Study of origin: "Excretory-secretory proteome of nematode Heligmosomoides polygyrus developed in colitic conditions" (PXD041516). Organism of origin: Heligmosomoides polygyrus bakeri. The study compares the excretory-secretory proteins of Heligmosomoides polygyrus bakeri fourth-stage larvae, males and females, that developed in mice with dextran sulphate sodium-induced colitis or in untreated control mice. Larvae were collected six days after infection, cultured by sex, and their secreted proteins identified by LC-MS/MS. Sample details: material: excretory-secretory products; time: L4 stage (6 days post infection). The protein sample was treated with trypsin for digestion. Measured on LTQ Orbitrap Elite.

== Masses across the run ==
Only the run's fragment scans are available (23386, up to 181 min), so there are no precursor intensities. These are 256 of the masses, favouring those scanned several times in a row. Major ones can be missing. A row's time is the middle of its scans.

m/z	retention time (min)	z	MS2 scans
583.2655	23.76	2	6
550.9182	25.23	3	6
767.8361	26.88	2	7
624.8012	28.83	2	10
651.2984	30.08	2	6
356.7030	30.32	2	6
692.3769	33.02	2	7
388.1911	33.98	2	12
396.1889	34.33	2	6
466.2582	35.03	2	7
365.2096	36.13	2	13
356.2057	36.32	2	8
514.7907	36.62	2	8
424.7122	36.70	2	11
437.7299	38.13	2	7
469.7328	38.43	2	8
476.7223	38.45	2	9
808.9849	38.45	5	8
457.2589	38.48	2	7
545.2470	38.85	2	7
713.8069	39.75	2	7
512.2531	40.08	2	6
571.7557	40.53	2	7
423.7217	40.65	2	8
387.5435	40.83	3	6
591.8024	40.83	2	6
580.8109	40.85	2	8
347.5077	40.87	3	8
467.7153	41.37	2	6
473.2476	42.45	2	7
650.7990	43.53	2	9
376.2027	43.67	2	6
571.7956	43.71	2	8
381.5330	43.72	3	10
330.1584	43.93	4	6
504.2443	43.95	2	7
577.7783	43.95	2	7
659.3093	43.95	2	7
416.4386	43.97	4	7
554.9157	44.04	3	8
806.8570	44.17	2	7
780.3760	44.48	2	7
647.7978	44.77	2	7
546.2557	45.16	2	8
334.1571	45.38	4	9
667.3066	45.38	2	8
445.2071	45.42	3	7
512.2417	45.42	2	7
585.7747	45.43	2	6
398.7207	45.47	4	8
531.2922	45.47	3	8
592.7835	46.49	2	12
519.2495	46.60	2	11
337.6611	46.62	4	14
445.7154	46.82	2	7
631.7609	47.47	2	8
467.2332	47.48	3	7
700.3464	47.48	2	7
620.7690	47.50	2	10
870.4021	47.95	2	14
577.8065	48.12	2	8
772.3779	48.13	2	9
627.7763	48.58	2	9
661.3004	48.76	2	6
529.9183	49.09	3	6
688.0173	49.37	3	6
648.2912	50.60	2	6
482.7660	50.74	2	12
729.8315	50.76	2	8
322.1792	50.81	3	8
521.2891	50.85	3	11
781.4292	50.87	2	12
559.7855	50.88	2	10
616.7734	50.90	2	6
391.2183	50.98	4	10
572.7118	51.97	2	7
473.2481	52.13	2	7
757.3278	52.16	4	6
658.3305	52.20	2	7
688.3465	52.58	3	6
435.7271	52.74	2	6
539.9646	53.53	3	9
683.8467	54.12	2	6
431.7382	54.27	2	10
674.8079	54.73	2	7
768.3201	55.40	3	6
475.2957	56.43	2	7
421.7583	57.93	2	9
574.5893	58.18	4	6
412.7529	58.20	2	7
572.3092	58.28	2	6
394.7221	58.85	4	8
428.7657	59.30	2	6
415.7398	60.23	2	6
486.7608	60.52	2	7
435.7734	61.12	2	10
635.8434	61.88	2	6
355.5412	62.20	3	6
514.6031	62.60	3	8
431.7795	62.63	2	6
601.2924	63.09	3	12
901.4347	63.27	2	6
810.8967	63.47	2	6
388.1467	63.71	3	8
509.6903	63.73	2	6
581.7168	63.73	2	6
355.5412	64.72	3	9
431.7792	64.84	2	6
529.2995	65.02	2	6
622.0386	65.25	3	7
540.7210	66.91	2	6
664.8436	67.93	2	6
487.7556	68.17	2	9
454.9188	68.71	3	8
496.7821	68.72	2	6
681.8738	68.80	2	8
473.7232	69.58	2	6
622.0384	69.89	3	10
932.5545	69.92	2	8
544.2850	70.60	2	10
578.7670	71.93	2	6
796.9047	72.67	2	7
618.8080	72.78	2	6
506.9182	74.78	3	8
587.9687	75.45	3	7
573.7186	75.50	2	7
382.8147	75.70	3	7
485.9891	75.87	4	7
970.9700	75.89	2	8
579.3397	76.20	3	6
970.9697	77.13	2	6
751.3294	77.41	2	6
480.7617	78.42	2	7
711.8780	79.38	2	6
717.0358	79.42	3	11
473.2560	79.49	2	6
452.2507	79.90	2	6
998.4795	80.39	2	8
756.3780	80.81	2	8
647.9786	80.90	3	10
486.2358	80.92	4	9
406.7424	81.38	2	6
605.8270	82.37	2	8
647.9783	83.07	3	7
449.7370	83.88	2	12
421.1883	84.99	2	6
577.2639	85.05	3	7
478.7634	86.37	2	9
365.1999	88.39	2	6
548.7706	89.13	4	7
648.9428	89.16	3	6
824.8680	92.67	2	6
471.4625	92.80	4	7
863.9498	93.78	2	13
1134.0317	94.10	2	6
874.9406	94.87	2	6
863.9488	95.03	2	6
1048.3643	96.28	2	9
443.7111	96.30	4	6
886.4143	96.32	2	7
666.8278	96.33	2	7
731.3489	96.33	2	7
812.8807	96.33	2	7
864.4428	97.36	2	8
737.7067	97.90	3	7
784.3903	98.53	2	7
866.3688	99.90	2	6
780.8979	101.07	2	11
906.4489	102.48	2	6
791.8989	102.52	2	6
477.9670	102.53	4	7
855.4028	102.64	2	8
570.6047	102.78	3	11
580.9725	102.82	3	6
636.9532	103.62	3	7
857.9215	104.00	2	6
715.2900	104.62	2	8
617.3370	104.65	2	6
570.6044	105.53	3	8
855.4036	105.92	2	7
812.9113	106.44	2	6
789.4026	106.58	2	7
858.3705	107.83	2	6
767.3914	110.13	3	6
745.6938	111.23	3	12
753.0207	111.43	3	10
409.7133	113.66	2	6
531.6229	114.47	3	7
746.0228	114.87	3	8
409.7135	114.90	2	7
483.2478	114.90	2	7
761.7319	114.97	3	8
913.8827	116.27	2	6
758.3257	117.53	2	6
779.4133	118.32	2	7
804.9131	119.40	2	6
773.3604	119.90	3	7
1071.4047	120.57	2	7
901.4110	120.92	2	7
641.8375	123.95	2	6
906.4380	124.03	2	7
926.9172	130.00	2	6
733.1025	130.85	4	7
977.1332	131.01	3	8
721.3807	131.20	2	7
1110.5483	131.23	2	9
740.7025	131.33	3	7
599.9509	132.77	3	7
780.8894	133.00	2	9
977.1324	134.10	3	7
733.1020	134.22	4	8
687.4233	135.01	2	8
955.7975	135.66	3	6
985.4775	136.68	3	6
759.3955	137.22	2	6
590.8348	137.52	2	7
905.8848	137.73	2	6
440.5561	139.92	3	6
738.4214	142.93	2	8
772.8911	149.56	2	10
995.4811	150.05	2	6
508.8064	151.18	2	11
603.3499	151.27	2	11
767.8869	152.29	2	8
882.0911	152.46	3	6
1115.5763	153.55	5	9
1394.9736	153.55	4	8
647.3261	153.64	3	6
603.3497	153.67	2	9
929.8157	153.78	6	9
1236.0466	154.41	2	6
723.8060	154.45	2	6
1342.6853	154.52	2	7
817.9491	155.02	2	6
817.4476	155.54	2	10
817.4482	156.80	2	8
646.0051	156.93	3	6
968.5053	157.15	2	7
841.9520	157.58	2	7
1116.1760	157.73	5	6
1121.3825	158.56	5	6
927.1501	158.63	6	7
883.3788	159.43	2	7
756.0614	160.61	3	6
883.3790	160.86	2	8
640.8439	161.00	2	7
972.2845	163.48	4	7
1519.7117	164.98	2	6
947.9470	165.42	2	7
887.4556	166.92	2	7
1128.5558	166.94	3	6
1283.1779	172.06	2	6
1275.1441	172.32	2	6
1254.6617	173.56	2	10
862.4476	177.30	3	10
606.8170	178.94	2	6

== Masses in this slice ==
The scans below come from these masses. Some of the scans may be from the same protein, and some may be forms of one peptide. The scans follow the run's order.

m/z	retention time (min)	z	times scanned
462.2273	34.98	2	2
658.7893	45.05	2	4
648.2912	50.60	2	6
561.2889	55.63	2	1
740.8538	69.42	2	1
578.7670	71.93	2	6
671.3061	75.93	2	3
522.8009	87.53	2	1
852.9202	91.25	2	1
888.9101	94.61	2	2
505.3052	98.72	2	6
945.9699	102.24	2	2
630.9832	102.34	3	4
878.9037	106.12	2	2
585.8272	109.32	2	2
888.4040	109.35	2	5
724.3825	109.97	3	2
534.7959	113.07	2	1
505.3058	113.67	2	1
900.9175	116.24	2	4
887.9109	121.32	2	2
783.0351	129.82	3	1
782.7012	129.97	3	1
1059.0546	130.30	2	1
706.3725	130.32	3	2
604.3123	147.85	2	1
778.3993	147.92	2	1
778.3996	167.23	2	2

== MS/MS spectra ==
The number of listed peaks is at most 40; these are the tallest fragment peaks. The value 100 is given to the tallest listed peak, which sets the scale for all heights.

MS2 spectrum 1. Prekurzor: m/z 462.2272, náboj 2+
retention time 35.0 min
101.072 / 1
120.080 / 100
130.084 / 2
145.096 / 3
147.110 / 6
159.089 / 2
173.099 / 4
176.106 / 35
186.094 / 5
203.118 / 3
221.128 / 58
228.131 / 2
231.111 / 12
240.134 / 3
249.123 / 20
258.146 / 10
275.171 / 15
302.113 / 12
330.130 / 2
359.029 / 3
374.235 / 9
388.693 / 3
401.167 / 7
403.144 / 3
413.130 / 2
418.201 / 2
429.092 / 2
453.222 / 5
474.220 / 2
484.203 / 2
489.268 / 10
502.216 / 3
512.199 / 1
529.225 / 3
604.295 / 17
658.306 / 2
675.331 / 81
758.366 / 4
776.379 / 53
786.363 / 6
Peak annotations:
147.11 y1 +K
275.17 y2 +Q
489.27 y4 +DV
604.30 y5 +D
675.33 y6 +A
776.38 y7 +T
388.69 y7++
249.12 b2 +FT
130.08 y1-NH3
258.15 y2-NH3
658.31 y6-NH3
758.37 y7-H2O
231.11 b2-H2O
221.13 a2
453.22 parent-H2O++
330.13 internal DDV
401.17 internal ADDV
403.14 internal TADD
101.07 Imm-Q
120.08 Imm-F
Peptide candidates:
#1 FTADDVQK | 0.99
Source protein: GLOBIN domain-containing protein (HPBE_LOCUS208, A0A183F277)

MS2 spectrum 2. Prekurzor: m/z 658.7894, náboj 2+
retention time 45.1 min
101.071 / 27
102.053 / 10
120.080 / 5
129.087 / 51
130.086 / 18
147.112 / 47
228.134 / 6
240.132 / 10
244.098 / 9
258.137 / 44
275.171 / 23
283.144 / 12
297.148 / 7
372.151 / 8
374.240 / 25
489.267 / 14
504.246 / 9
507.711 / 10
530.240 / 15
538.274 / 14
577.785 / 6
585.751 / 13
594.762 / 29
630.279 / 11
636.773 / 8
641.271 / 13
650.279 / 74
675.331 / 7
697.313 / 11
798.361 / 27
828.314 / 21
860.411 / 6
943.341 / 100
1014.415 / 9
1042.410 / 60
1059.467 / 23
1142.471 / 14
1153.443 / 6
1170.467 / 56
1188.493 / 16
Relative to scan 1, this peptide measures about 393.12 Da heavier. Shared peaks include that scan's y1, y2 and y4.
Peak annotations:
147.11 y1 +K
275.17 y2 +Q
374.24 y3 +V
489.27 y4 +D
697.31 y6 +AD[Cation:Na]
798.36 y7 +T
1059.47 y9 +NF
530.24 y9++
594.76 y10++ +E
630.28 y11++ +A
372.15 b4
828.31 b8
943.34 b9 +D
1042.41 b10 +V
1170.47 b11 +Q
130.09 y1-NH3
585.75 y10-H2O++
1153.44 b11-NH3
101.07 a2
1014.42 a10
1142.47 a11
650.28 parent-NH3++
228.13 internal VQ
120.08 Imm-F
Peptide candidates:
#1 GAENFTADDVQK with a sodium ion in place of a proton (+21.982 Da); the site is not settled | 0.90
Source protein: GLOBIN domain-containing protein (HPBE_LOCUS208, A0A183F277)

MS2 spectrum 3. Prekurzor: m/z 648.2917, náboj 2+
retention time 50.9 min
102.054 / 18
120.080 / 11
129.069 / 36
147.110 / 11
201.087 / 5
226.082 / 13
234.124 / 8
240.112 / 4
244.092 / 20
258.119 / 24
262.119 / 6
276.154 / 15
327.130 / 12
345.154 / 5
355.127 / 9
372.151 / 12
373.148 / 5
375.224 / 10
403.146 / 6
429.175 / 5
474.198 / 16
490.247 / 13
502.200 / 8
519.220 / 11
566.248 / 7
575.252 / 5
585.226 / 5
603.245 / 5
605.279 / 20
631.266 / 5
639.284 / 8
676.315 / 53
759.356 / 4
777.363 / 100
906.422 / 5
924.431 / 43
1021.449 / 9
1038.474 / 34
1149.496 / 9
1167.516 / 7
Against scan 2, the neutral mass is about 21.00 Da lighter. Shared peaks include that scan's b4 and y1. Shifted by that mass: scan 2's y6 to 676.32, y7 to 777.36, y9 to 1038.47.
Peak annotations:
147.11 y1 +K
276.15 y2 +Q[Deamidated]
375.22 y3 +V
490.25 y4 +D
605.28 y5 +D
676.32 y6 +A
777.36 y7 +T
924.43 y8 +F
1038.47 y9 +N
1167.52 y10 +E
372.15 b4
519.22 b5 +F
759.36 y7-H2O
906.42 y8-H2O
1021.45 y9-NH3
1149.50 y10-H2O
575.25 y10-H2O++
355.13 b4-NH3
603.25 b6-NH3
639.28 parent-H2O++
201.09 internal AE
226.08 internal EN-H2O
234.12 internal NF-CO
244.09 internal EN
262.12 internal NF
403.15 internal TADD
102.05 Imm-E
120.08 Imm-F
Peptide candidates:
#1 GAENFTADDVQ[Deamidated]K | 0.99
Source protein: GLOBIN domain-containing protein (HPBE_LOCUS208, A0A183F277)

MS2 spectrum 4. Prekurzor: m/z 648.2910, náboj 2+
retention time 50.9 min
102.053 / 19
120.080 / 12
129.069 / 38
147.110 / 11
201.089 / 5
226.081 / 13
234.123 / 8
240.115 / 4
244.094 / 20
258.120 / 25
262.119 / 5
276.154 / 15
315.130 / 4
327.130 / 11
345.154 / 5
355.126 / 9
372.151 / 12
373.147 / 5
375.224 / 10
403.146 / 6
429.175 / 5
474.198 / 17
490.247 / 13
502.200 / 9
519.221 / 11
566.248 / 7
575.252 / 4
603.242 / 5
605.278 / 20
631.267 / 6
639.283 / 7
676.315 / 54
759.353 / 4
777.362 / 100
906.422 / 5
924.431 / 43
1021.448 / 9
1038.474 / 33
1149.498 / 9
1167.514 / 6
Same precursor as scan 3 and at about the same time. Recurring here: that scan's y3, y4, y5, y6, y7, y8, y9 and y10.
Peak annotations:
276.15 y2 +Q[Deamidated]K
375.22 y3 +V
490.25 y4 +D
605.28 y5 +D
676.32 y6 +A
777.36 y7 +T
924.43 y8 +F
1038.47 y9 +N
1167.51 y10 +E
372.15 b4
519.22 b5 +F
759.35 y7-H2O
906.42 y8-H2O
1021.45 y9-NH3
1149.50 y10-H2O
575.25 y10-H2O++
355.13 b4-NH3
603.24 b6-NH3
639.28 parent-H2O++
226.08 internal EN-H2O
234.12 internal NF-CO
244.09 internal EN
262.12 internal NF
315.13 internal AEN
403.15 internal TADD
102.05 Imm-E
120.08 Imm-F
Peptide candidates:
#1 GAENFTADDVQ[Deamidated]K | 0.99
Source protein: GLOBIN domain-containing protein (HPBE_LOCUS208, A0A183F277)

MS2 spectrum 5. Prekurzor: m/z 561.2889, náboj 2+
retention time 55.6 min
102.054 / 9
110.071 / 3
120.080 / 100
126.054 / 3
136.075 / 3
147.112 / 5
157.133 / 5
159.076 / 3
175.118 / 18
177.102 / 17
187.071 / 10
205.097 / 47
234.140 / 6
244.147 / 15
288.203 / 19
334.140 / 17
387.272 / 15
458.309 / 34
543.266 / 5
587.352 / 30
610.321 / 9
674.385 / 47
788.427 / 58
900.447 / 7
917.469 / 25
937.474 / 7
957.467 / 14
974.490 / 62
Peak annotations:
175.12 y1 +R
288.20 y2 +I
387.27 y3 +V
458.31 y4 +A
587.35 y5 +E
674.39 y6 +S
788.43 y7 +N
917.47 y8 +E
974.49 y9 +G
205.10 b2 +FG
334.14 b3 +E
900.45 y8-NH3
957.47 y9-NH3
177.10 a2
159.08 internal GE-CO
187.07 internal GE
102.05 Imm-E
120.08 Imm-F
Peptide candidates:
#1 FGENSEAVIR | 0.90
Source protein: 10-formyltetrahydrofolate dehydrogenase (HPBE_LOCUS10550, A0A3P7YDJ0)

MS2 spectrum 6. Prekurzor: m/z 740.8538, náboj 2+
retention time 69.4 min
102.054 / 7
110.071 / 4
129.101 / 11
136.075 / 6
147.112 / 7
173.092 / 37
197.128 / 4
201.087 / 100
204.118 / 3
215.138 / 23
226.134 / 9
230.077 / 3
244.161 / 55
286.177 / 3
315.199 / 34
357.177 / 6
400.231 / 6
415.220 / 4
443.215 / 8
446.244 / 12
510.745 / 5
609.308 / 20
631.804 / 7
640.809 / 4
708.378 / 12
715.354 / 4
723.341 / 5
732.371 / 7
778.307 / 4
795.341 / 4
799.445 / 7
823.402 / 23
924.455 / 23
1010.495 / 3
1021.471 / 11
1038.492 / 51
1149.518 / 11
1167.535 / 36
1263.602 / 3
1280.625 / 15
Peak annotations:
147.11 y1 +K
315.20 y3 +AP
446.24 y4 +M
609.31 y5 +Y
708.38 y6 +V
823.40 y7 +D
924.46 y8 +T
1038.49 y9 +N
1167.54 y10 +E
1280.63 y11 +L
640.81 y11++
201.09 b2 +AE
443.22 b4 +LE
129.10 y1-H2O
1021.47 y9-NH3
510.75 y9-H2O++
1149.52 y10-H2O
1263.60 y11-NH3
631.80 y11-H2O++
173.09 a2
286.18 a3
415.22 a4
357.18 internal LEN
102.05 Imm-E
136.08 Imm-Y
Peptide candidates:
#1 AELENTDVYMAPK | 0.99
Source protein: 10-formyltetrahydrofolate dehydrogenase (HPBE_LOCUS10550, A0A3P7YDJ0)

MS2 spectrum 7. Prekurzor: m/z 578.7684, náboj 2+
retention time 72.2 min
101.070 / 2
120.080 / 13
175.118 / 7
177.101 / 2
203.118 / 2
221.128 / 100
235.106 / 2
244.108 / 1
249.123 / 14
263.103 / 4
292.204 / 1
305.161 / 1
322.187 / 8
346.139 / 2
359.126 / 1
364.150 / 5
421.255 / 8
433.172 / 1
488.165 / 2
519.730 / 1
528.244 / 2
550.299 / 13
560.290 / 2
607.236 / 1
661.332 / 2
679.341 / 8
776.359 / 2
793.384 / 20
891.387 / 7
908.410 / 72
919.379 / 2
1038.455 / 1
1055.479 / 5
Peak annotations:
175.12 y1 +R
322.19 y2 +F
421.26 y3 +V
550.30 y4 +E
679.34 y5 +E
793.38 y6 +N
908.41 y7 +D
1055.48 y8 +F
528.24 y8++
249.12 b2 +TF
364.15 b3 +D
607.24 b5 +NE
305.16 y2-NH3
661.33 y5-H2O
776.36 y6-NH3
891.39 y7-NH3
1038.46 y8-NH3
519.73 y8-NH3++
346.14 b3-H2O
221.13 a2
235.11 internal FD-CO
263.10 internal FD
488.17 internal DNEE
120.08 Imm-F
Peptide candidates:
#1 TFDNEEVFR | 0.99
Source protein: GLOBIN domain-containing protein (HPBE_LOCUS208, A0A183F277)

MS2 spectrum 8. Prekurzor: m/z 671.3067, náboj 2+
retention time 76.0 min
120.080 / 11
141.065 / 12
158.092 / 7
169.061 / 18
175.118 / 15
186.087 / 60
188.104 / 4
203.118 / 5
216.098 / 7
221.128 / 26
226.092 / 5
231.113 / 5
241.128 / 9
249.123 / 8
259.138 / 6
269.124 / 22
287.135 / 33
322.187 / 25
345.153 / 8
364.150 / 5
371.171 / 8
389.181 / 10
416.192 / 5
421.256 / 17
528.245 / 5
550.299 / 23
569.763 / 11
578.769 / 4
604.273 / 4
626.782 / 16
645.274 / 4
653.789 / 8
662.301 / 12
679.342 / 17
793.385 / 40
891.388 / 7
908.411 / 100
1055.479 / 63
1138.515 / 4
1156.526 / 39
Against scan 7, the neutral mass is about 185.08 Da heavier. Shared peaks include that scan's y2, y3, y4, y5, y6, y7, y8 and y8++.
Peak annotations:
175.12 y1 +R
322.19 y2 +F
421.26 y3 +V
550.30 y4 +E
679.34 y5 +E
793.39 y6 +N
908.41 y7 +D
1055.48 y8 +F
528.25 y8++
1156.53 y9 +T
578.77 y9++
186.09 b2 +AN
287.14 b3 +T
891.39 y7-NH3
1138.52 y9-H2O
569.76 y9-H2O++
626.78 y10-H2O++
169.06 b2-NH3
269.12 b3-H2O
416.19 b4-H2O
158.09 a2
259.14 a3
662.30 parent-H2O++
188.10 internal NT-CO
216.10 internal NT
221.13 internal TF-CO
231.11 internal TF-H2O
249.12 internal TF
364.15 internal TFD
120.08 Imm-F
Peptide candidates:
#1 ANTFDNEEVFR | 0.99
Source protein: GLOBIN domain-containing protein (HPBE_LOCUS208, A0A183F277)

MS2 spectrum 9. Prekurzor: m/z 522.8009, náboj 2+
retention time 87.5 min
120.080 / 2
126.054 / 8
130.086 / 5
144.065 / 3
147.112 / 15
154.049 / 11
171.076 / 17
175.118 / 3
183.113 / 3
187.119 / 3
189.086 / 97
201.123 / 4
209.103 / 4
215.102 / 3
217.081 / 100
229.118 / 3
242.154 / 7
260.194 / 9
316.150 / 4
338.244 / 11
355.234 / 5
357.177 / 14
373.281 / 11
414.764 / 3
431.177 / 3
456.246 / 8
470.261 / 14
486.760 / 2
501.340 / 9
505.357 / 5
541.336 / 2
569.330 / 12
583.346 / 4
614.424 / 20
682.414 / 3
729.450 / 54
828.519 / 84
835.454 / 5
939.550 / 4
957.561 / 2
Peak annotations:
147.11 y1 +K
260.19 y2 +I
373.28 y3 +L
501.34 y4 +Q
614.42 y5 +L
729.45 y6 +D
828.52 y7 +V
414.76 y7++
957.56 y8 +E
217.08 b2 +SE
316.15 b3 +V
431.18 b4 +D
130.09 y1-NH3
939.55 y8-H2O
189.09 a2
201.12 internal EV-CO
215.10 internal VD
229.12 internal EV
355.23 internal LQL
357.18 internal DLQ
456.25 internal VDLQ
470.26 internal DLQL
Peptide candidates:
#1 SEVDLQLIK | 0.99
Source protein: Annexin (HPBE_LOCUS26498, A0A183GUX9)

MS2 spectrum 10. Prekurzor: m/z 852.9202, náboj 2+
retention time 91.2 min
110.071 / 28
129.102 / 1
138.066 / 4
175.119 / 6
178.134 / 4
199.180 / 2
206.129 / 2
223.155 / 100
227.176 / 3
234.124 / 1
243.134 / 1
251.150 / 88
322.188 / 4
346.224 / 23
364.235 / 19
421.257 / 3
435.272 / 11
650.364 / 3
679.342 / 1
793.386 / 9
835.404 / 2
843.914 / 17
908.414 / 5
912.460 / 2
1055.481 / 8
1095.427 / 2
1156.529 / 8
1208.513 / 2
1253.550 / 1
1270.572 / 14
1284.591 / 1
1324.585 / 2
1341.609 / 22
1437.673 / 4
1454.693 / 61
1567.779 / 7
Against scan 8, this peptide measures about 363.23 Da heavier. Recurring here: that scan's y1, y2, y3, y5, y6, y7, y8 and y9. Shifted by that mass: that scan's b3 to 650.36 (b6 here).
Peak annotations:
175.12 y1 +R
322.19 y2 +F
421.26 y3 +V
679.34 y5 +EE
793.39 y6 +N
908.41 y7 +D
1055.48 y8 +F
1156.53 y9 +T
1270.57 y10 +N
1341.61 y11 +A
1454.69 y12 +L
1567.78 y13 +I
251.15 b2 +HI
364.24 b3 +L
435.27 b4 +A
650.36 b6 +NT
912.46 b8 +FD
1284.59 b11 +NEE
1253.55 y10-NH3
1324.59 y11-NH3
1437.67 y12-NH3
346.22 b3-H2O
223.16 a2
843.91 parent-H2O++
199.18 internal IL-CO
227.18 internal IL
110.07 Imm-H
Peptide candidates:
#1 HILANTFDNEEVFR | 0.99
Source protein: GLOBIN domain-containing protein (HPBE_LOCUS208, A0A183F277)

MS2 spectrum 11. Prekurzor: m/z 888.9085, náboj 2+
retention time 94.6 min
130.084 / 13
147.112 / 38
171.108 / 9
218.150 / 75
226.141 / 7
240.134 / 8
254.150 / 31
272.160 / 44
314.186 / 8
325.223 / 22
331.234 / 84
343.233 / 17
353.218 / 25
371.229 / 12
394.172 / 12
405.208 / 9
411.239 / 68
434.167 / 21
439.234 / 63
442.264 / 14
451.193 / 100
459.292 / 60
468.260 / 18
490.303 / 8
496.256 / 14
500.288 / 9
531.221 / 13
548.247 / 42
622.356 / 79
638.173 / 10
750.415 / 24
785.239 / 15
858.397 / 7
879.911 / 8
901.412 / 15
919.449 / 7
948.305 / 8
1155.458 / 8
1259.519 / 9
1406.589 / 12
Peak annotations:
147.11 y1 +K
218.15 y2 +A
331.23 y3 +L
459.29 y4 +Q
622.36 y5 +Y
750.42 y6 +Q
901.41 y7 +C[Trioxidation]
1259.52 y10 +NDE
1406.59 y11 +F
272.16 b3 +LGT
371.23 b4 +V
1155.46 b10
130.08 y1-NH3
442.26 y4-NH3
254.15 b3-H2O
353.22 b4-H2O
500.29 b5-H2O
858.40 b8-H2O
343.23 a4
879.91 parent-H2O++
Peptide candidates:
#1 LGTVFNDEC[Trioxidation]QYQLAK | 0.90
Source protein: GLOBIN domain-containing protein (HPBE_LOCUS208, A0A183F277)

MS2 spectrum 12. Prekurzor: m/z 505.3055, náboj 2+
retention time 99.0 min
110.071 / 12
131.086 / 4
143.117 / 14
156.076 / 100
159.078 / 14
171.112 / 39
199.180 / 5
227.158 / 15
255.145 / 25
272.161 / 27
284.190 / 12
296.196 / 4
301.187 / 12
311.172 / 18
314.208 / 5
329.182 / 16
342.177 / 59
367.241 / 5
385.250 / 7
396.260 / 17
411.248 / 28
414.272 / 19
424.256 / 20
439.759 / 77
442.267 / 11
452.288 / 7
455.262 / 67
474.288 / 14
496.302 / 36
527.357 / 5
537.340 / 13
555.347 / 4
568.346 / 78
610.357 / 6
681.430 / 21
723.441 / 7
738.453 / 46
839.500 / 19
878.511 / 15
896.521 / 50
Peak annotations:
156.08 y1 +H
255.15 y2 +V
342.18 y3 +S
455.26 y4 +L
568.35 y5 +L
681.43 y6 +L
738.45 y7 +G
839.50 y8 +T
896.52 y9 +G
171.11 b2 +LG
272.16 b3 +T
329.18 b4 +G
442.27 b5 +L
555.35 b6 +L
411.25 y8-H2O++
878.51 y9-H2O
439.76 y9-H2O++
311.17 b4-H2O
424.26 b5-H2O
537.34 b6-H2O
143.12 a2
301.19 a4
414.27 a5
527.36 a6
496.30 parent-H2O++
159.08 internal GT
296.20 internal LLS-H2O
314.21 internal LLS
110.07 Imm-H
Peptide candidates:
#1 LGTGLLLSVH | 0.99
Source protein: GLOBIN domain-containing protein (HPBE_LOCUS208, A0A183F277)

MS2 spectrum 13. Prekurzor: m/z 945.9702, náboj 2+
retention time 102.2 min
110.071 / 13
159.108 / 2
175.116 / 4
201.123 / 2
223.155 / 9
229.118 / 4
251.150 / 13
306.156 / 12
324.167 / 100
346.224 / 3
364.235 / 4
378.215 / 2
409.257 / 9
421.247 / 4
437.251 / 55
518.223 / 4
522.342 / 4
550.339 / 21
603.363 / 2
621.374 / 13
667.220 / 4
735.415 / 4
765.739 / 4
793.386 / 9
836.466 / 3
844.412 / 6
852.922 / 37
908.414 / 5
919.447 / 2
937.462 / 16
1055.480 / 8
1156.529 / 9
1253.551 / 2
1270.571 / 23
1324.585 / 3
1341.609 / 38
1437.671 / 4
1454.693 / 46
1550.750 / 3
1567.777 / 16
Relative to scan 10, the neutral mass is about 186.10 Da heavier. Shared peaks include scan 10's y6, y7, y8, y9, y10, y11, y12 and y13. Moved by the same mass: that scan's b2 to 437.25 (b4 here), b3 to 550.34 (b5 here), b4 to 621.37 (b6 here), b6 to 836.47 (b8 here).
Peak annotations:
793.39 y6
908.41 y7 +D
1055.48 y8 +F
1156.53 y9 +T
1270.57 y10 +N
1341.61 y11 +A
1454.69 y12 +L
1567.78 y13 +I
852.92 y14++ +H
324.17 b3 +SVH
437.25 b4 +I
550.34 b5 +L
621.37 b6 +A
735.42 b7 +N
836.47 b8 +T
1253.55 y10-NH3
1324.59 y11-NH3
1437.67 y12-NH3
1550.75 y13-NH3
844.41 y14-NH3++
306.16 b3-H2O
603.36 b6-H2O
409.26 a4
522.34 a5
937.46 parent-NH3++
201.12 internal EV-CO
223.16 internal HI-CO
229.12 internal EV
251.15 internal HI
364.24 internal HIL
110.07 Imm-H
Peptide candidates:
#1 SVHILANTFDNEEVFR | 0.99
Source protein: GLOBIN domain-containing protein (HPBE_LOCUS208, A0A183F277)

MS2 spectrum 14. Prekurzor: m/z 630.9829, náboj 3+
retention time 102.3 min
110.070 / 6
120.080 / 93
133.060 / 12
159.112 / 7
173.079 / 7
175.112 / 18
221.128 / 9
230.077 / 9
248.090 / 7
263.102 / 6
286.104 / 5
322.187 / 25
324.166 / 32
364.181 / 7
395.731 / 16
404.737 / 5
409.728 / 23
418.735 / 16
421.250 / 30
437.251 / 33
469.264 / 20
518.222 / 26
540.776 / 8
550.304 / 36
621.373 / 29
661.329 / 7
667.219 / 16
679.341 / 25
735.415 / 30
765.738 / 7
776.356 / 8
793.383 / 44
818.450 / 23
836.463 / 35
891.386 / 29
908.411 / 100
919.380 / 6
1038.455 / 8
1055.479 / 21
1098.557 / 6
Same neutral mass as scan 13, in a different charge state and at about the same time. Recurring here: that scan's b3, b4, b6, b7, b8, y6, y7 and y8.
Peak annotations:
322.19 y2 +FR
550.30 y4 +EV
679.34 y5 +E
793.38 y6 +N
908.41 y7 +D
1055.48 y8 +F
324.17 b3 +SVH
437.25 b4 +I
621.37 b6 +LA
735.42 b7 +N
836.46 b8 +T
418.74 b8++
1098.56 b10 +FD
661.33 y5-H2O
776.36 y6-NH3
891.39 y7-NH3
1038.46 y8-NH3
818.45 b8-H2O
409.73 b8-H2O++
540.78 b10-H2O++
159.11 a2
230.08 internal DN
263.10 internal FD
110.07 Imm-H
120.08 Imm-F
Peptide candidates:
#1 SVHILANTFDNEEVFR | 0.99
Source protein: GLOBIN domain-containing protein (HPBE_LOCUS208, A0A183F277)

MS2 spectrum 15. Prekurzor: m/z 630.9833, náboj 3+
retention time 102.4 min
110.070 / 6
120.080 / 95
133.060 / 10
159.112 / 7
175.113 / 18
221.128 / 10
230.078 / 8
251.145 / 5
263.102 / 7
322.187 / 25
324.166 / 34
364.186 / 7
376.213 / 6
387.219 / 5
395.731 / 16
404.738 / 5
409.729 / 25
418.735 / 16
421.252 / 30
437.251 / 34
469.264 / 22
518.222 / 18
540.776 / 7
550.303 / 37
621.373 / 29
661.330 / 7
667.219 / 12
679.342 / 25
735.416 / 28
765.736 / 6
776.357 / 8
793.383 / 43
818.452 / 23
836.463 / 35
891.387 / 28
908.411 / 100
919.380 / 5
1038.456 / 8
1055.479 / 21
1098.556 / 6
Same precursor as scan 14 and at about the same time. Recurring here: that scan's b8++, b10, y2, y4, y5, y6, y7 and y8.
Peak annotations:
322.19 y2 +FR
421.25 y3 +V
550.30 y4 +E
679.34 y5 +E
793.38 y6 +N
908.41 y7 +D
1055.48 y8 +F
324.17 b3 +SVH
437.25 b4 +I
621.37 b6 +LA
735.42 b7 +N
836.46 b8 +T
418.74 b8++
1098.56 b10 +FD
661.33 y5-H2O
776.36 y6-NH3
891.39 y7-NH3
1038.46 y8-NH3
818.45 b8-H2O
409.73 b8-H2O++
540.78 b10-H2O++
159.11 a2
230.08 internal DN
263.10 internal FD
110.07 Imm-H
120.08 Imm-F
Peptide candidates:
#1 SVHILANTFDNEEVFR | 0.99
Source protein: GLOBIN domain-containing protein (HPBE_LOCUS208, A0A183F277)

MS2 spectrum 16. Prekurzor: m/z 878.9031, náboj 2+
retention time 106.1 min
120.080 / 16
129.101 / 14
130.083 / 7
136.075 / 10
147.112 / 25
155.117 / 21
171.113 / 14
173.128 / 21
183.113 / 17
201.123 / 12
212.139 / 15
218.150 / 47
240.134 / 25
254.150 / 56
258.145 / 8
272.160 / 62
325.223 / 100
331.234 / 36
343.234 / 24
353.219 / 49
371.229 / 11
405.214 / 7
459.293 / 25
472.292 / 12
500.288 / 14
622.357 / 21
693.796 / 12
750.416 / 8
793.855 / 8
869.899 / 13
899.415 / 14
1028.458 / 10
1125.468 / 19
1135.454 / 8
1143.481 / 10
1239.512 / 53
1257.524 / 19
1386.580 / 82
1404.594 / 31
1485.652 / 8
Against scan 11, the neutral mass is about 20.01 Da lighter. Recurring here: scan 11's b3, b4, y1, y2, y3, y4, y5 and y6. Shifted by that mass: scan 11's b10 to 1135.45, y10 to 1239.51, y11 to 1386.58.
Peak annotations:
147.11 y1 +K
218.15 y2 +A
331.23 y3 +L
459.29 y4 +Q
622.36 y5 +Y
750.42 y6 +Q
899.42 y7 +C[Methylthio]
1028.46 y8 +E
1125.47 y9 +D[Dehydrated]
1239.51 y10 +N
1386.58 y11 +F
693.80 y11++
1485.65 y12 +V
793.86 y13++ +T
171.11 b2 +LG
272.16 b3 +T
371.23 b4 +V
1135.45 b10
129.10 y1-H2O
201.12 y2-NH3
254.15 b3-H2O
353.22 b4-H2O
500.29 b5-H2O
343.23 a4
869.90 parent-H2O++
240.13 internal GTV-H2O
258.15 internal GTV
405.21 internal YQL
120.08 Imm-F
136.08 Imm-Y
Peptide candidates:
#1 LGTVFND[Dehydrated]EC[Methylthio]QYQLAK | 0.80
Source protein: GLOBIN domain-containing protein (HPBE_LOCUS208, A0A183F277), if the peptide is right

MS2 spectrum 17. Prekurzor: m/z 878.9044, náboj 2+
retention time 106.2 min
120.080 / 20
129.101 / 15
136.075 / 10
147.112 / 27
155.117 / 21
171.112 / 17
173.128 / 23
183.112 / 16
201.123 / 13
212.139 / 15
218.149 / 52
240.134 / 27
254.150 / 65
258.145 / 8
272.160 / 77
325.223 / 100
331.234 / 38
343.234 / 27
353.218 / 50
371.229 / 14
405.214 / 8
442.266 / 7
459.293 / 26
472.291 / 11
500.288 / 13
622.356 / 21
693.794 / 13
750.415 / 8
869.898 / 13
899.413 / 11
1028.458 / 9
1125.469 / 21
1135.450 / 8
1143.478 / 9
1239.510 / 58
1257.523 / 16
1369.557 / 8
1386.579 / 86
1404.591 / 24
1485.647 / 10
Against scan 11, the neutral mass is about 20.01 Da lighter. Recurring here: scan 11's b3, b4, y1, y2, y3, y4, y5 and y6. Moved by the same mass: scan 11's b10 to 1135.45, y10 to 1239.51, y11 to 1386.58.
Peak annotations:
147.11 y1 +K
218.15 y2 +A
331.23 y3 +L
459.29 y4 +Q
622.36 y5 +Y
750.42 y6 +Q
899.41 y7 +C[Methylthio]
1028.46 y8 +E
1125.47 y9 +D[Dehydrated]
1239.51 y10 +N
1386.58 y11 +F
693.79 y11++
1485.65 y12 +V
171.11 b2 +LG
272.16 b3 +T
371.23 b4 +V
1135.45 b10
129.10 y1-H2O
201.12 y2-NH3
442.27 y4-NH3
1369.56 y11-NH3
254.15 b3-H2O
353.22 b4-H2O
500.29 b5-H2O
343.23 a4
869.90 parent-H2O++
240.13 internal GTV-H2O
258.15 internal GTV
405.21 internal YQL
120.08 Imm-F
136.08 Imm-Y
Peptide candidates:
#1 LGTVFND[Dehydrated]EC[Methylthio]QYQLAK | 0.80
Source protein: GLOBIN domain-containing protein (HPBE_LOCUS208, A0A183F277), if the peptide is right

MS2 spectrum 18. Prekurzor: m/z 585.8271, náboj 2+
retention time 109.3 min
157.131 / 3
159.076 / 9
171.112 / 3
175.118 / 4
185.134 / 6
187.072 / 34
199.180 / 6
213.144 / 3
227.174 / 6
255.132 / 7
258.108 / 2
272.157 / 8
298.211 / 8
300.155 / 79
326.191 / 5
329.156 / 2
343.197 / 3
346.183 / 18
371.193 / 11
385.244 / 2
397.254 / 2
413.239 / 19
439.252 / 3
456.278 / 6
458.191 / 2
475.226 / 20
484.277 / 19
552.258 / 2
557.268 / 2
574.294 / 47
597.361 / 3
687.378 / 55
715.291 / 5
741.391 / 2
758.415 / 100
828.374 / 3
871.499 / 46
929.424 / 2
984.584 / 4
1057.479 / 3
Peak annotations:
175.12 y1 +R
346.18 y3 +GN
475.23 y4 +E
574.29 y5 +V
687.38 y6 +I
758.42 y7 +A
871.50 y8 +L
984.58 y9 +L
187.07 b2 +DA
300.16 b3 +L
413.24 b4 +L
484.28 b5 +A
597.36 b6 +I
329.16 y3-NH3
557.27 y5-NH3
741.39 y7-NH3
159.08 a2
272.16 a3
385.24 a4
456.28 a5
199.18 internal LL-CO
227.17 internal LL
298.21 internal ALL
Peptide candidates:
#1 DALLAIVEGNR | 0.99
Source protein: Annexin (HPBE_LOCUS26498, A0A183GUX9)

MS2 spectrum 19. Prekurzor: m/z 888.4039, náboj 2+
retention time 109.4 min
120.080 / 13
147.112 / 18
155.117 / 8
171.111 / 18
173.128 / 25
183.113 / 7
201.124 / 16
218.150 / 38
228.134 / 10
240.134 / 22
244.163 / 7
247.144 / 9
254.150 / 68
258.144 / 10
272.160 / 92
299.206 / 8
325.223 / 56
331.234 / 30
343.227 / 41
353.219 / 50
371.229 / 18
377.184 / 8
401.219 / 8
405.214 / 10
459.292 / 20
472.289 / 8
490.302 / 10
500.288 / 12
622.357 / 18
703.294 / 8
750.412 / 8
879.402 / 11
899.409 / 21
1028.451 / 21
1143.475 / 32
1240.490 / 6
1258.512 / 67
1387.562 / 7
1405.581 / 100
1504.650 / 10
Relative to scan 11, the neutral mass is about 1.01 Da lighter. Recurring here: scan 11's b3, b4, y1, y2, y3, y4, y5 and y6. Moved by the same mass: that scan's y10 to 1258.51, y11 to 1405.58.
Peak annotations:
147.11 y1 +K
218.15 y2 +A
331.23 y3 +L
459.29 y4 +Q
622.36 y5 +Y
750.41 y6 +Q
899.41 y7 +C[Methylthio]
1028.45 y8 +E
1143.48 y9 +D
1258.51 y10 +N[Deamidated]
1405.58 y11 +F
703.29 y11++
1504.65 y12 +V
171.11 b2 +LG
272.16 b3 +T
371.23 b4 +V
201.12 y2-NH3
1240.49 y10-H2O
1387.56 y11-H2O
254.15 b3-H2O
353.22 b4-H2O
500.29 b5-H2O
244.16 a3
879.40 parent-H2O++
240.13 internal GTV-H2O
247.14 internal VF
258.14 internal GTV
405.21 internal YQL
120.08 Imm-F
Peptide candidates:
#1 LGTVFN[Deamidated]DEC[Methylthio]QYQLAK | 0.99
Source protein: GLOBIN domain-containing protein (HPBE_LOCUS208, A0A183F277)

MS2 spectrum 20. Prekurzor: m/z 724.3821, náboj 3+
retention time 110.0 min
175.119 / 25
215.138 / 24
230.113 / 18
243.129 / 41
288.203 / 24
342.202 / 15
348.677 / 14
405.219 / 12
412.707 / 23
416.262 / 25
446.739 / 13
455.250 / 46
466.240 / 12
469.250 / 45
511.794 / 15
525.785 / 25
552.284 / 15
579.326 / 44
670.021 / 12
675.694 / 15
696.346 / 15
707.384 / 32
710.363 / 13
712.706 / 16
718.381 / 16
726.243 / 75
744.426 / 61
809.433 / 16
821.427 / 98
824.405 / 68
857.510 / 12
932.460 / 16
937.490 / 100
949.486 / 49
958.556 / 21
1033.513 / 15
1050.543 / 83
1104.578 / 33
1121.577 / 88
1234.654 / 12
Peak annotations:
175.12 y1 +R
288.20 y2 +L
416.26 y3 +Q
579.33 y4 +Y
707.38 y5 +Q
821.43 y6 +N
949.49 y7 +Q
1050.54 y8 +T
1121.58 y9 +A
1234.65 y10 +L
710.36 b7
824.41 b8 +N
412.71 b8++
937.49 b9 +I
469.25 b9++
932.46 y7-NH3
1033.51 y8-NH3
552.28 y9-H2O++
1104.58 b11-NH3
718.38 parent-H2O+++
230.11 internal TQ
696.35 internal PSHFLN
Peptide candidates:
#1 GAPSHFLNILATQNQYQLR | 0.99
Source protein: Annexin (HPBE_LOCUS26498, A0A183GUX9)
Likely interfering peptide: EIVFTIPANTTLK, 2+, precursor 723.91. Ions: b3 342.20, y7 744.43, y8 857.51, y9 958.56

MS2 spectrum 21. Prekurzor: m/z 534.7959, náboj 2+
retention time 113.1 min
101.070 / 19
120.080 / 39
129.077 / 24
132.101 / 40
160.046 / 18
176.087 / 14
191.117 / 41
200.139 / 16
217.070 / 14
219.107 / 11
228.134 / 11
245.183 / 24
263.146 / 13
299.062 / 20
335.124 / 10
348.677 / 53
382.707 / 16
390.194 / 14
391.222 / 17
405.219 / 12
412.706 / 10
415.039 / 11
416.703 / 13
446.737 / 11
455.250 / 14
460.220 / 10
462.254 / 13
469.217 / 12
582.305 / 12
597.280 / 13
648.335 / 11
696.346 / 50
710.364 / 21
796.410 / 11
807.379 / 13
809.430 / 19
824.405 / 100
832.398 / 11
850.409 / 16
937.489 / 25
Compared with scan 20, the neutral mass is about 1102.55 Da lighter. The peaks in common include scan 20's b7, b8, b8++ and b9.
Peak annotations:
132.10 y1 +L
245.18 y2 +I
597.28 b6
710.36 b7 +L
824.41 b8 +N
412.71 b8++
937.49 b9 +I
462.25 y8-NH3++
807.38 b8-NH3
101.07 a2
796.41 a8
469.22 internal PSHF
582.31 internal PSHFL
696.35 internal PSHFLN
120.08 Imm-F
Peptide candidates:
#1 GAPSHFLNIL | 0.65
Source protein: Annexin (HPBE_LOCUS26498, A0A183GUX9), if the peptide is right

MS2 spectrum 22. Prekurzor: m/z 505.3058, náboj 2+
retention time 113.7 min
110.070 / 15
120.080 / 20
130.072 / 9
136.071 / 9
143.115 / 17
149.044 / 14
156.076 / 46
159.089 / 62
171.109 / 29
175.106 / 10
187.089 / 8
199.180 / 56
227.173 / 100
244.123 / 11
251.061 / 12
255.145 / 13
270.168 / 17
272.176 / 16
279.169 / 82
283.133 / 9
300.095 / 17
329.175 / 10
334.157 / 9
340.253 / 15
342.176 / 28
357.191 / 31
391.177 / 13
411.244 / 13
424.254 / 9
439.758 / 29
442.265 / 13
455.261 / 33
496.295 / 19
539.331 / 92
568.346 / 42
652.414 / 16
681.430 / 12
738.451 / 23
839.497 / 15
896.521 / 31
Same precursor as scan 12, but 15 min later. Shared peaks include scan 12's y2, y3, y4, y5, y6, y7, y8 and y9.
Peak annotations:
156.08 y1 +H
255.15 y2 +V
342.18 y3 +S
455.26 y4 +L
568.35 y5 +L
681.43 y6 +L
738.45 y7 +G
839.50 y8 +T
896.52 y9 +G
442.27 b5
411.24 y8-H2O++
439.76 y9-H2O++
424.25 b5-H2O
496.30 parent-H2O++
110.07 Imm-H
Peptide candidates:
#1 LGTGLLLSVH | 0.99
Source protein: GLOBIN domain-containing protein (HPBE_LOCUS208, A0A183F277)

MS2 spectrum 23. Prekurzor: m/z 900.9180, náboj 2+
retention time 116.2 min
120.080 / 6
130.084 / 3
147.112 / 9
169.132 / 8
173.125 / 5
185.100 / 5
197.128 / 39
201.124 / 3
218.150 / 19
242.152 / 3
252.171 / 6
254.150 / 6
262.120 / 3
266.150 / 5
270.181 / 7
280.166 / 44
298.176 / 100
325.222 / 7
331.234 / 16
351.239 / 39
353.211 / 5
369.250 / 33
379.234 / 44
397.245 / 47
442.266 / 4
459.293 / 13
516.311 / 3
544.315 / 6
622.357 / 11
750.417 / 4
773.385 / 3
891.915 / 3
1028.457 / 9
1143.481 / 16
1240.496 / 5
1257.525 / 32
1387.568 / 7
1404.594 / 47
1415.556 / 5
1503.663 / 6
Against scan 11, this peptide measures about 24.02 Da heavier. The peaks in common include that scan's y1, y2, y3, y4, y5 and y6.
Peak annotations:
147.11 y1 +K
218.15 y2 +A
331.23 y3 +L
459.29 y4 +Q
622.36 y5 +Y
750.42 y6 +Q
1028.46 y8 +EC[Methylthio]
1143.48 y9 +D
1257.53 y10 +N
1404.59 y11 +F
1503.66 y12 +V
197.13 b2 +[Delta:H(2)C(2)]-LG
298.18 b3 +T
397.25 b4 +V
544.32 b5 +F
773.39 b7 +ND
130.08 y1-NH3
201.12 y2-NH3
442.27 y4-NH3
1240.50 y10-NH3
1387.57 y11-NH3
280.17 b3-H2O
379.23 b4-H2O
169.13 a2
270.18 a3
369.25 a4
891.92 parent-H2O++
242.15 internal QL
262.12 internal FN
120.08 Imm-F
Peptide candidates:
#1 [Delta:H(2)C(2)]-LGTVFNDEC[Methylthio]QYQLAK | 0.90
Source protein: GLOBIN domain-containing protein (HPBE_LOCUS208, A0A183F277)

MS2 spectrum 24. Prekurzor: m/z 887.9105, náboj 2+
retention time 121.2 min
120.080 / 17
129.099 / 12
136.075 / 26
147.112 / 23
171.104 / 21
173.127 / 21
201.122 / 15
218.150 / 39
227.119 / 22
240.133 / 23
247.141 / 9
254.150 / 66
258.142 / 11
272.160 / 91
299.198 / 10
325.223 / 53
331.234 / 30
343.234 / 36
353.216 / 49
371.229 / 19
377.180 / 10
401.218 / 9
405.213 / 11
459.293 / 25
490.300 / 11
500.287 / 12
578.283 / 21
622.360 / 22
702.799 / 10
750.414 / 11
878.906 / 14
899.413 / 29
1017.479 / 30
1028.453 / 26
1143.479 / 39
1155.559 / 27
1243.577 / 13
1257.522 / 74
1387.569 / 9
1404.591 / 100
Against scan 19, this peptide measures about 0.99 Da lighter. Shared peaks include scan 19's y2, y3, y4, y5, y6, y7, y8 and y9. Moved by the same mass, divided by the ion's charge: scan 19's y10 to 1257.52, y11 to 1404.59, y11++ to 702.80.
Peak annotations:
147.11 y1 +K
218.15 y2 +A
331.23 y3 +L
459.29 y4 +Q
622.36 y5 +Y
750.41 y6 +Q
899.41 y7 +C[Methylthio]
1028.45 y8 +E
1143.48 y9 +D
1257.52 y10 +N
1404.59 y11 +F
702.80 y11++
272.16 b3 +LGT
371.23 b4 +V
201.12 y2-NH3
1387.57 y11-NH3
254.15 b3-H2O
353.22 b4-H2O
500.29 b5-H2O
343.23 a4
878.91 parent-H2O++
405.21 internal YQL
120.08 Imm-F
136.08 Imm-Y
Peptide candidates:
#1 LGTVFNDEC[Methylthio]QYQLAK | 0.99
Source protein: GLOBIN domain-containing protein (HPBE_LOCUS208, A0A183F277)

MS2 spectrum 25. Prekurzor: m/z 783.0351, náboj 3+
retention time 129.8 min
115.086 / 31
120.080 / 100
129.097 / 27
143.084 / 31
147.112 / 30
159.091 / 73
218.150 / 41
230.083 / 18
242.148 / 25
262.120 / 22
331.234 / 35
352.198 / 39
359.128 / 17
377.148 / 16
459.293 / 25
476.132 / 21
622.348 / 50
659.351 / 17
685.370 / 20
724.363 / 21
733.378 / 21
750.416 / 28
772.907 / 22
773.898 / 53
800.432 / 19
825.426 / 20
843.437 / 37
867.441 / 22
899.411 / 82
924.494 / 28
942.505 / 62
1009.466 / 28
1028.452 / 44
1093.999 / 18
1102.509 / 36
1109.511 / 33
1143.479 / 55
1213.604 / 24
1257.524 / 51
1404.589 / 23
Peak annotations:
147.11 y1 +K
218.15 y2 +A
331.23 y3 +L
459.29 y4 +Q
622.35 y5 +Y
750.42 y6 +Q
899.41 y7 +C[Methylthio]
1028.45 y8 +E
1143.48 y9 +D
1257.52 y10 +N
1404.59 y11 +F
1009.47 y17++
1102.51 y18++ +W
143.08 b2 +AA
685.37 b6
843.44 b8 +GT
942.51 b9 +V
1094.00 y18-NH3++
825.43 b8-H2O
924.49 b9-H2O
115.09 a2
242.15 internal QL
262.12 internal FN
377.15 internal FND
120.08 Imm-F
159.09 Imm-W
Peptide candidates:
#1 AAWDKLGTVFNDEC[Methylthio]QYQLAK selected as M+1 | 0.99
Source protein: GLOBIN domain-containing protein (HPBE_LOCUS208, A0A183F277)

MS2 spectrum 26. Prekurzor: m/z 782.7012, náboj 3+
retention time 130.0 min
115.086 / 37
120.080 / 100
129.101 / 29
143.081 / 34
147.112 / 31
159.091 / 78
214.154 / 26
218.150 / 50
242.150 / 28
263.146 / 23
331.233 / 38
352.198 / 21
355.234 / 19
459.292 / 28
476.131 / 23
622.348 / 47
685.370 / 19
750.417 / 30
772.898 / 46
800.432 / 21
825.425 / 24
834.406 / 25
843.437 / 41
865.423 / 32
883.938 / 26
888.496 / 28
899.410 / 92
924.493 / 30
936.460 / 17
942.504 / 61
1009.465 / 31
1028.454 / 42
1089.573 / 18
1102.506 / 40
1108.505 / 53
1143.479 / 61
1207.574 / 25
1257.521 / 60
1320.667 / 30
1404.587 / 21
Relative to scan 24, this peptide measures about 571.28 Da heavier. The peaks in common include that scan's y4, y5, y6, y7, y8, y9, y10 and y11. Shifted by that mass: scan 24's b3 to 843.44 (b8 here), b4 to 942.50 (b9 here).
Peak annotations:
147.11 y1 +K
218.15 y2 +A
331.23 y3 +L
459.29 y4 +Q
622.35 y5 +Y
750.42 y6 +Q
899.41 y7 +C[Methylthio]
1028.45 y8 +E
1143.48 y9 +D
1257.52 y10 +N
1404.59 y11 +F
1009.47 y17++
1102.51 y18++ +W
143.08 b2 +AA
685.37 b6
843.44 b8 +GT
942.50 b9 +V
1089.57 b10 +F
129.10 y1-H2O
825.43 b8-H2O
924.49 b9-H2O
115.09 a2
214.15 internal QL-CO
242.15 internal QL
120.08 Imm-F
159.09 Imm-W
Peptide candidates:
#1 AAWDKLGTVFNDEC[Methylthio]QYQLAK | 0.99
Source protein: GLOBIN domain-containing protein (HPBE_LOCUS208, A0A183F277)

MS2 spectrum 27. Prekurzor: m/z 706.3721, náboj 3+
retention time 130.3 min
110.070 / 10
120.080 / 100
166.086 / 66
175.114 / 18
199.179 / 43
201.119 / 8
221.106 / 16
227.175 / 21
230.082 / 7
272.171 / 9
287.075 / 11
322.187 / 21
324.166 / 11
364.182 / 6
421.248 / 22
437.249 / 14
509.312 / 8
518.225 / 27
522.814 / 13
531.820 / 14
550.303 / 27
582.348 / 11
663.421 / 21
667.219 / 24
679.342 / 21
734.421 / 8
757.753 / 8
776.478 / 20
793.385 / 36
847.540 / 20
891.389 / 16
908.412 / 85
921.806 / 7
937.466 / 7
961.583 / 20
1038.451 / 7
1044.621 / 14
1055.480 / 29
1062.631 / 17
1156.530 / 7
Relative to scan 15, this peptide measures about 226.17 Da heavier. The peaks in common include scan 15's y2, y4, y5, y6, y7 and y8. Moved by the same mass, divided by the ion's charge: that scan's b4 to 663.42 (b6 here), b6 to 847.54 (b8 here), b7 to 961.58 (b9 here), b8 to 1062.63 (b10 here), b8++ to 531.82 (b10++ here).
Peak annotations:
322.19 y2 +FR
550.30 y4 +EV
679.34 y5 +E
793.39 y6 +N
908.41 y7 +D
1055.48 y8 +F
1156.53 y9 +T
227.18 b2 +LL
663.42 b6
847.54 b8 +LA
961.58 b9 +N
1062.63 b10 +T
531.82 b10++
891.39 y7-NH3
1038.45 y8-NH3
937.47 y16-NH3++
1044.62 b10-H2O
522.81 b10-H2O++
199.18 a2
324.17 internal SVH
437.25 internal LSVH
110.07 Imm-H
120.08 Imm-F
Peptide candidates:
#1 LLSVHILANTFDNEEVFR | 0.99
Source protein: GLOBIN domain-containing protein (HPBE_LOCUS208, A0A183F277)

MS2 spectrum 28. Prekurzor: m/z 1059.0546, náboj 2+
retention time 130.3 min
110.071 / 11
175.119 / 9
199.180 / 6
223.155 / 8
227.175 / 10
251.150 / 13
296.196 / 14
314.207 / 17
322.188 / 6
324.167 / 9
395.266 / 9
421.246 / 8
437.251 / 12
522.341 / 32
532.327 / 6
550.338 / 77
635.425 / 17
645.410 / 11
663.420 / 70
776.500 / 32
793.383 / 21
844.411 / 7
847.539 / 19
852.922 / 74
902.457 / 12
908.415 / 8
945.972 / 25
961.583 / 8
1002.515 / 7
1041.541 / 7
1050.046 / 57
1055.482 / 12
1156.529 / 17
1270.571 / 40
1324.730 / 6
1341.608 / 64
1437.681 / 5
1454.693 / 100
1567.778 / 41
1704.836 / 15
Same neutral mass as scan 27, at another charge and at about the same time. The peaks in common include that scan's b6, b8, b9, y2, y6, y7, y8 and y9.
Peak annotations:
175.12 y1 +R
322.19 y2 +F
793.38 y6
908.42 y7 +D
1055.48 y8 +F
1156.53 y9 +T
1270.57 y10 +N
1341.61 y11 +A
1454.69 y12 +L
1567.78 y13 +I
1704.84 y14 +H
852.92 y14++
902.46 y15++ +V
945.97 y16++ +S
1002.52 y17++ +L
227.18 b2 +LL
314.21 b3 +S
550.34 b5 +VH
663.42 b6 +I
776.50 b7 +L
847.54 b8 +A
961.58 b9 +N
1324.73 b12 +TFD
844.41 y14-NH3++
296.20 b3-H2O
395.27 b4-H2O
532.33 b5-H2O
645.41 b6-H2O
199.18 a2
522.34 a5
635.43 a6
1050.05 parent-H2O++
223.16 internal HI-CO
251.15 internal HI
324.17 internal SVH
437.25 internal LSVH
110.07 Imm-H
Peptide candidates:
#1 LLSVHILANTFDNEEVFR | 0.99
Source protein: GLOBIN domain-containing protein (HPBE_LOCUS208, A0A183F277)

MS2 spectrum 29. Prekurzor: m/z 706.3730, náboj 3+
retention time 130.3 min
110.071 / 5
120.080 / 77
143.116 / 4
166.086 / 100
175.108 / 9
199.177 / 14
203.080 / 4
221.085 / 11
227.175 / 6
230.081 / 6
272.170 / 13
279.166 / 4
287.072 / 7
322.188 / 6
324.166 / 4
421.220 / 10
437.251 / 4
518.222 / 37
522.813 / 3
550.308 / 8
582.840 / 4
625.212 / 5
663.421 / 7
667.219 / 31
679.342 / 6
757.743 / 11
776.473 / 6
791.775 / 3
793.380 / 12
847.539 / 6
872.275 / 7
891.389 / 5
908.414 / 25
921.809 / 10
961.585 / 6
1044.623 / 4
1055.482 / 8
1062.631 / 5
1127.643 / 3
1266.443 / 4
The same neutral mass as scan 28, at another charge and at about the same time. Shared peaks include that scan's b2, b6, b8, b9, y2, y6, y7 and y8.
Peak annotations:
322.19 y2 +FR
679.34 y5 +EEV
793.38 y6 +N
908.41 y7 +D
1055.48 y8 +F
227.18 b2 +LL
663.42 b6
847.54 b8 +LA
961.59 b9 +N
1062.63 b10 +T
891.39 y7-NH3
1044.62 b10-H2O
522.81 b10-H2O++
324.17 internal SVH
437.25 internal LSVH
110.07 Imm-H
120.08 Imm-F
Peptide candidates:
#1 LLSVHILANTFDNEEVFR | 0.99
Source protein: GLOBIN domain-containing protein (HPBE_LOCUS208, A0A183F277)

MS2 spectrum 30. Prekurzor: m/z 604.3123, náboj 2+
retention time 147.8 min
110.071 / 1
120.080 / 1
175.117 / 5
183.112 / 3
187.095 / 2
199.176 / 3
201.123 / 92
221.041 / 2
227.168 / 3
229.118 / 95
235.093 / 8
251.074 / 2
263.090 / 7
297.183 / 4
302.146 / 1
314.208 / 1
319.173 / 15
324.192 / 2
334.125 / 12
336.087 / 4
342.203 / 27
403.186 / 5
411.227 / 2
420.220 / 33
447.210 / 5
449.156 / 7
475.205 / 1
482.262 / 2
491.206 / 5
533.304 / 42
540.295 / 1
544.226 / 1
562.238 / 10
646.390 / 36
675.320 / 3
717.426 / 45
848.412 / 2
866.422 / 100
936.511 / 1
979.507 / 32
Peak annotations:
175.12 y1 +R
319.17 y3 +GS
420.22 y4 +T
533.30 y5 +I
646.39 y6 +L
717.43 y7 +A
866.42 y8 +C[Methylthio]
979.51 y9 +L
229.12 b2 +DL
342.20 b3 +L
562.24 b5 +C[Methylthio]A
675.32 b6 +L
302.15 y3-NH3
848.41 y8-H2O
324.19 b3-H2O
544.23 b5-H2O
201.12 a2
314.21 a3
221.04 internal C[Methylthio]A
235.09 internal LC[Methylthio]-CO
263.09 internal LC[Methylthio]
334.13 internal LC[Methylthio]A
447.21 internal LLC[Methylthio]A
Peptide candidates:
#1 DLLC[Methylthio]ALITGSR | 0.99
Source protein: Annexin (HPBE_LOCUS26498, A0A183GUX9)

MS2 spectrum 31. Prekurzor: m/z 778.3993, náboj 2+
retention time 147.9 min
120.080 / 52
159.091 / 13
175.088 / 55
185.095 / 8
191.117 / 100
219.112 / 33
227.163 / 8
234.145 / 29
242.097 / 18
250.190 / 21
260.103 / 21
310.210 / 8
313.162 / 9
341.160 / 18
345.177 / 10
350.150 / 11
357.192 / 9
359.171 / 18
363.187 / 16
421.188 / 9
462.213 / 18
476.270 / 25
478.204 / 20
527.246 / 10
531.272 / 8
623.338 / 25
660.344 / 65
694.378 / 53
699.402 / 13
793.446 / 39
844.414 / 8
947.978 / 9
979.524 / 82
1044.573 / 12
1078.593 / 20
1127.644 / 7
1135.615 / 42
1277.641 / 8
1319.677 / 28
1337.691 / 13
Peak annotations:
234.15 y2 +SK
363.19 y3 +E
476.27 y4 +L
623.34 y5 +F
694.38 y6 +A
793.45 y7 +V
979.52 y8 +W
1078.59 y9 +V
1135.62 y10 +G
1337.69 y11 +W[Oxidation]
219.11 b2 +AF
421.19 b3 +W[Oxidation]
478.20 b4 +G
345.18 y3-H2O
1319.68 y11-H2O
660.34 y11-H2O++
844.41 b7-H2O
191.12 a2
260.10 internal W[Oxidation]G
350.15 internal FW[Oxidation]
357.19 internal WVA
359.17 internal W[Oxidation]GV
120.08 Imm-F
159.09 Imm-W
Peptide candidates:
#1 AFW[Oxidation]GVWVAFLESK | 0.90
Source protein: GLOBIN domain-containing protein (HPBE_LOCUS208, A0A183F277)

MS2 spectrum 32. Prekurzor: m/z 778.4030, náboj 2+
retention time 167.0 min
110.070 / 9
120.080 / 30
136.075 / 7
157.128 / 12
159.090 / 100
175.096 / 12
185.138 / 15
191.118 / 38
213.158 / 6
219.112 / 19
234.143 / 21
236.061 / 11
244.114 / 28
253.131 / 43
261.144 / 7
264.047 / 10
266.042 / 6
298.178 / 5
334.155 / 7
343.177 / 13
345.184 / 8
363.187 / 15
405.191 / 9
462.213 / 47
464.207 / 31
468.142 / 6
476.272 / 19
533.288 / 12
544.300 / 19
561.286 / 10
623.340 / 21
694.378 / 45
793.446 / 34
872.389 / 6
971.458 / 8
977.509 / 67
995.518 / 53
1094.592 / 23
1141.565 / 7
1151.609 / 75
Same precursor as scan 31, but 19 min later. A modification may sit on another residue here, which would move the fragments between the two sites. The peaks in common include that scan's b2, y2, y3, y4, y5, y6 and y7.
Peak annotations:
234.14 y2 +SK
363.19 y3 +E
476.27 y4 +L
623.34 y5 +F
694.38 y6 +A
793.45 y7 +V
995.52 y8 +W[Oxidation]
1094.59 y9 +V
1151.61 y10 +G
219.11 b2 +AF
405.19 b3 +W
462.21 b4 +G
561.29 b5 +V
977.51 y8-H2O
191.12 a2
533.29 a5
334.16 internal FW
343.18 internal WGV
120.08 Imm-F
159.09 Imm-W
Peptide candidates:
#1 AFWGVW[Oxidation]VAFLESK | 0.90
Source protein: GLOBIN domain-containing protein (HPBE_LOCUS208, A0A183F277)

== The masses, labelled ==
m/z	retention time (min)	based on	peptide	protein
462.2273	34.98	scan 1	FTADDVQK	GLOBIN domain-containing protein (A0A183F277)
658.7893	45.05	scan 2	GAENFTADDVQK with a sodium ion in place of a proton (+21.982 Da); the site is not settled	GLOBIN domain-containing protein (A0A183F277)
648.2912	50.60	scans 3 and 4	GAENFTADDVQ[Deamidated]K	GLOBIN domain-containing protein (A0A183F277)
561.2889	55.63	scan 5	FGENSEAVIR	10-formyltetrahydrofolate dehydrogenase (A0A3P7YDJ0)
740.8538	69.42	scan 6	AELENTDVYMAPK	10-formyltetrahydrofolate dehydrogenase (A0A3P7YDJ0)
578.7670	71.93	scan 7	TFDNEEVFR	GLOBIN domain-containing protein (A0A183F277)
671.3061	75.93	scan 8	ANTFDNEEVFR	GLOBIN domain-containing protein (A0A183F277)
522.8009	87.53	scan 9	SEVDLQLIK	Annexin (A0A183GUX9)
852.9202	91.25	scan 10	HILANTFDNEEVFR	GLOBIN domain-containing protein (A0A183F277)
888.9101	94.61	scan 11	LGTVFNDEC[Trioxidation]QYQLAK	GLOBIN domain-containing protein (A0A183F277)
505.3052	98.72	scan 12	LGTGLLLSVH	GLOBIN domain-containing protein (A0A183F277)
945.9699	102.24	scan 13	SVHILANTFDNEEVFR	GLOBIN domain-containing protein (A0A183F277)
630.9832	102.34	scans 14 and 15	SVHILANTFDNEEVFR	GLOBIN domain-containing protein (A0A183F277)
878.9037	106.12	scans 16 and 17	LGTVFND[Dehydrated]EC[Methylthio]QYQLAK (uncertain)	GLOBIN domain-containing protein (A0A183F277), if the peptide is right
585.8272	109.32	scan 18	DALLAIVEGNR	Annexin (A0A183GUX9)
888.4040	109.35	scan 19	LGTVFN[Deamidated]DEC[Methylthio]QYQLAK	GLOBIN domain-containing protein (A0A183F277)
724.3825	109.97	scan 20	GAPSHFLNILATQNQYQLR	Annexin (A0A183GUX9)
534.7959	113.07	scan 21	GAPSHFLNIL (uncertain)	Annexin (A0A183GUX9), if the peptide is right
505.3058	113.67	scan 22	LGTGLLLSVH	GLOBIN domain-containing protein (A0A183F277)
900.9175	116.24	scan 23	[Delta:H(2)C(2)]-LGTVFNDEC[Methylthio]QYQLAK	GLOBIN domain-containing protein (A0A183F277)
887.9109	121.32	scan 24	LGTVFNDEC[Methylthio]QYQLAK	GLOBIN domain-containing protein (A0A183F277)
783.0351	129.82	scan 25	AAWDKLGTVFNDEC[Methylthio]QYQLAK selected as M+1	GLOBIN domain-containing protein (A0A183F277)
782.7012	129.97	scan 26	AAWDKLGTVFNDEC[Methylthio]QYQLAK	GLOBIN domain-containing protein (A0A183F277)
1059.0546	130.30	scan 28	LLSVHILANTFDNEEVFR	GLOBIN domain-containing protein (A0A183F277)
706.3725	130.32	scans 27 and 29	LLSVHILANTFDNEEVFR	GLOBIN domain-containing protein (A0A183F277)
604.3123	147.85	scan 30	DLLC[Methylthio]ALITGSR	Annexin (A0A183GUX9)
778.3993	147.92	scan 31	AFW[Oxidation]GVWVAFLESK	GLOBIN domain-containing protein (A0A183F277)
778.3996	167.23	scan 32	AFWGVW[Oxidation]VAFLESK	GLOBIN domain-containing protein (A0A183F277)

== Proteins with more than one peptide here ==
- Scans 1, 2, 3, 4, 7, 8, 10, 11, 12, 13, 14, 15, 19, 22, 23, 24, 25, 26, 27, 28, 29, 31 and 32: 11 peptides of GLOBIN domain-containing protein (HPBE_LOCUS208, A0A183F277). These scans cover residues 45-56, 63-85, 107-119 and 128-147 of its 153 residues. Scans 16 and 17 may belong here too.
- Scans 5 and 6: 2 peptides of 10-formyltetrahydrofolate dehydrogenase (HPBE_LOCUS10550, A0A3P7YDJ0). These scans cover residues 371-393 of its 882 residues.
- Scans 9, 18, 20 and 30: 4 peptides of Annexin (HPBE_LOCUS26498, A0A183GUX9). These scans cover residues 14-24, 54-72, 142-150 and 175-185 of its 186 residues. Scan 21 may belong here too.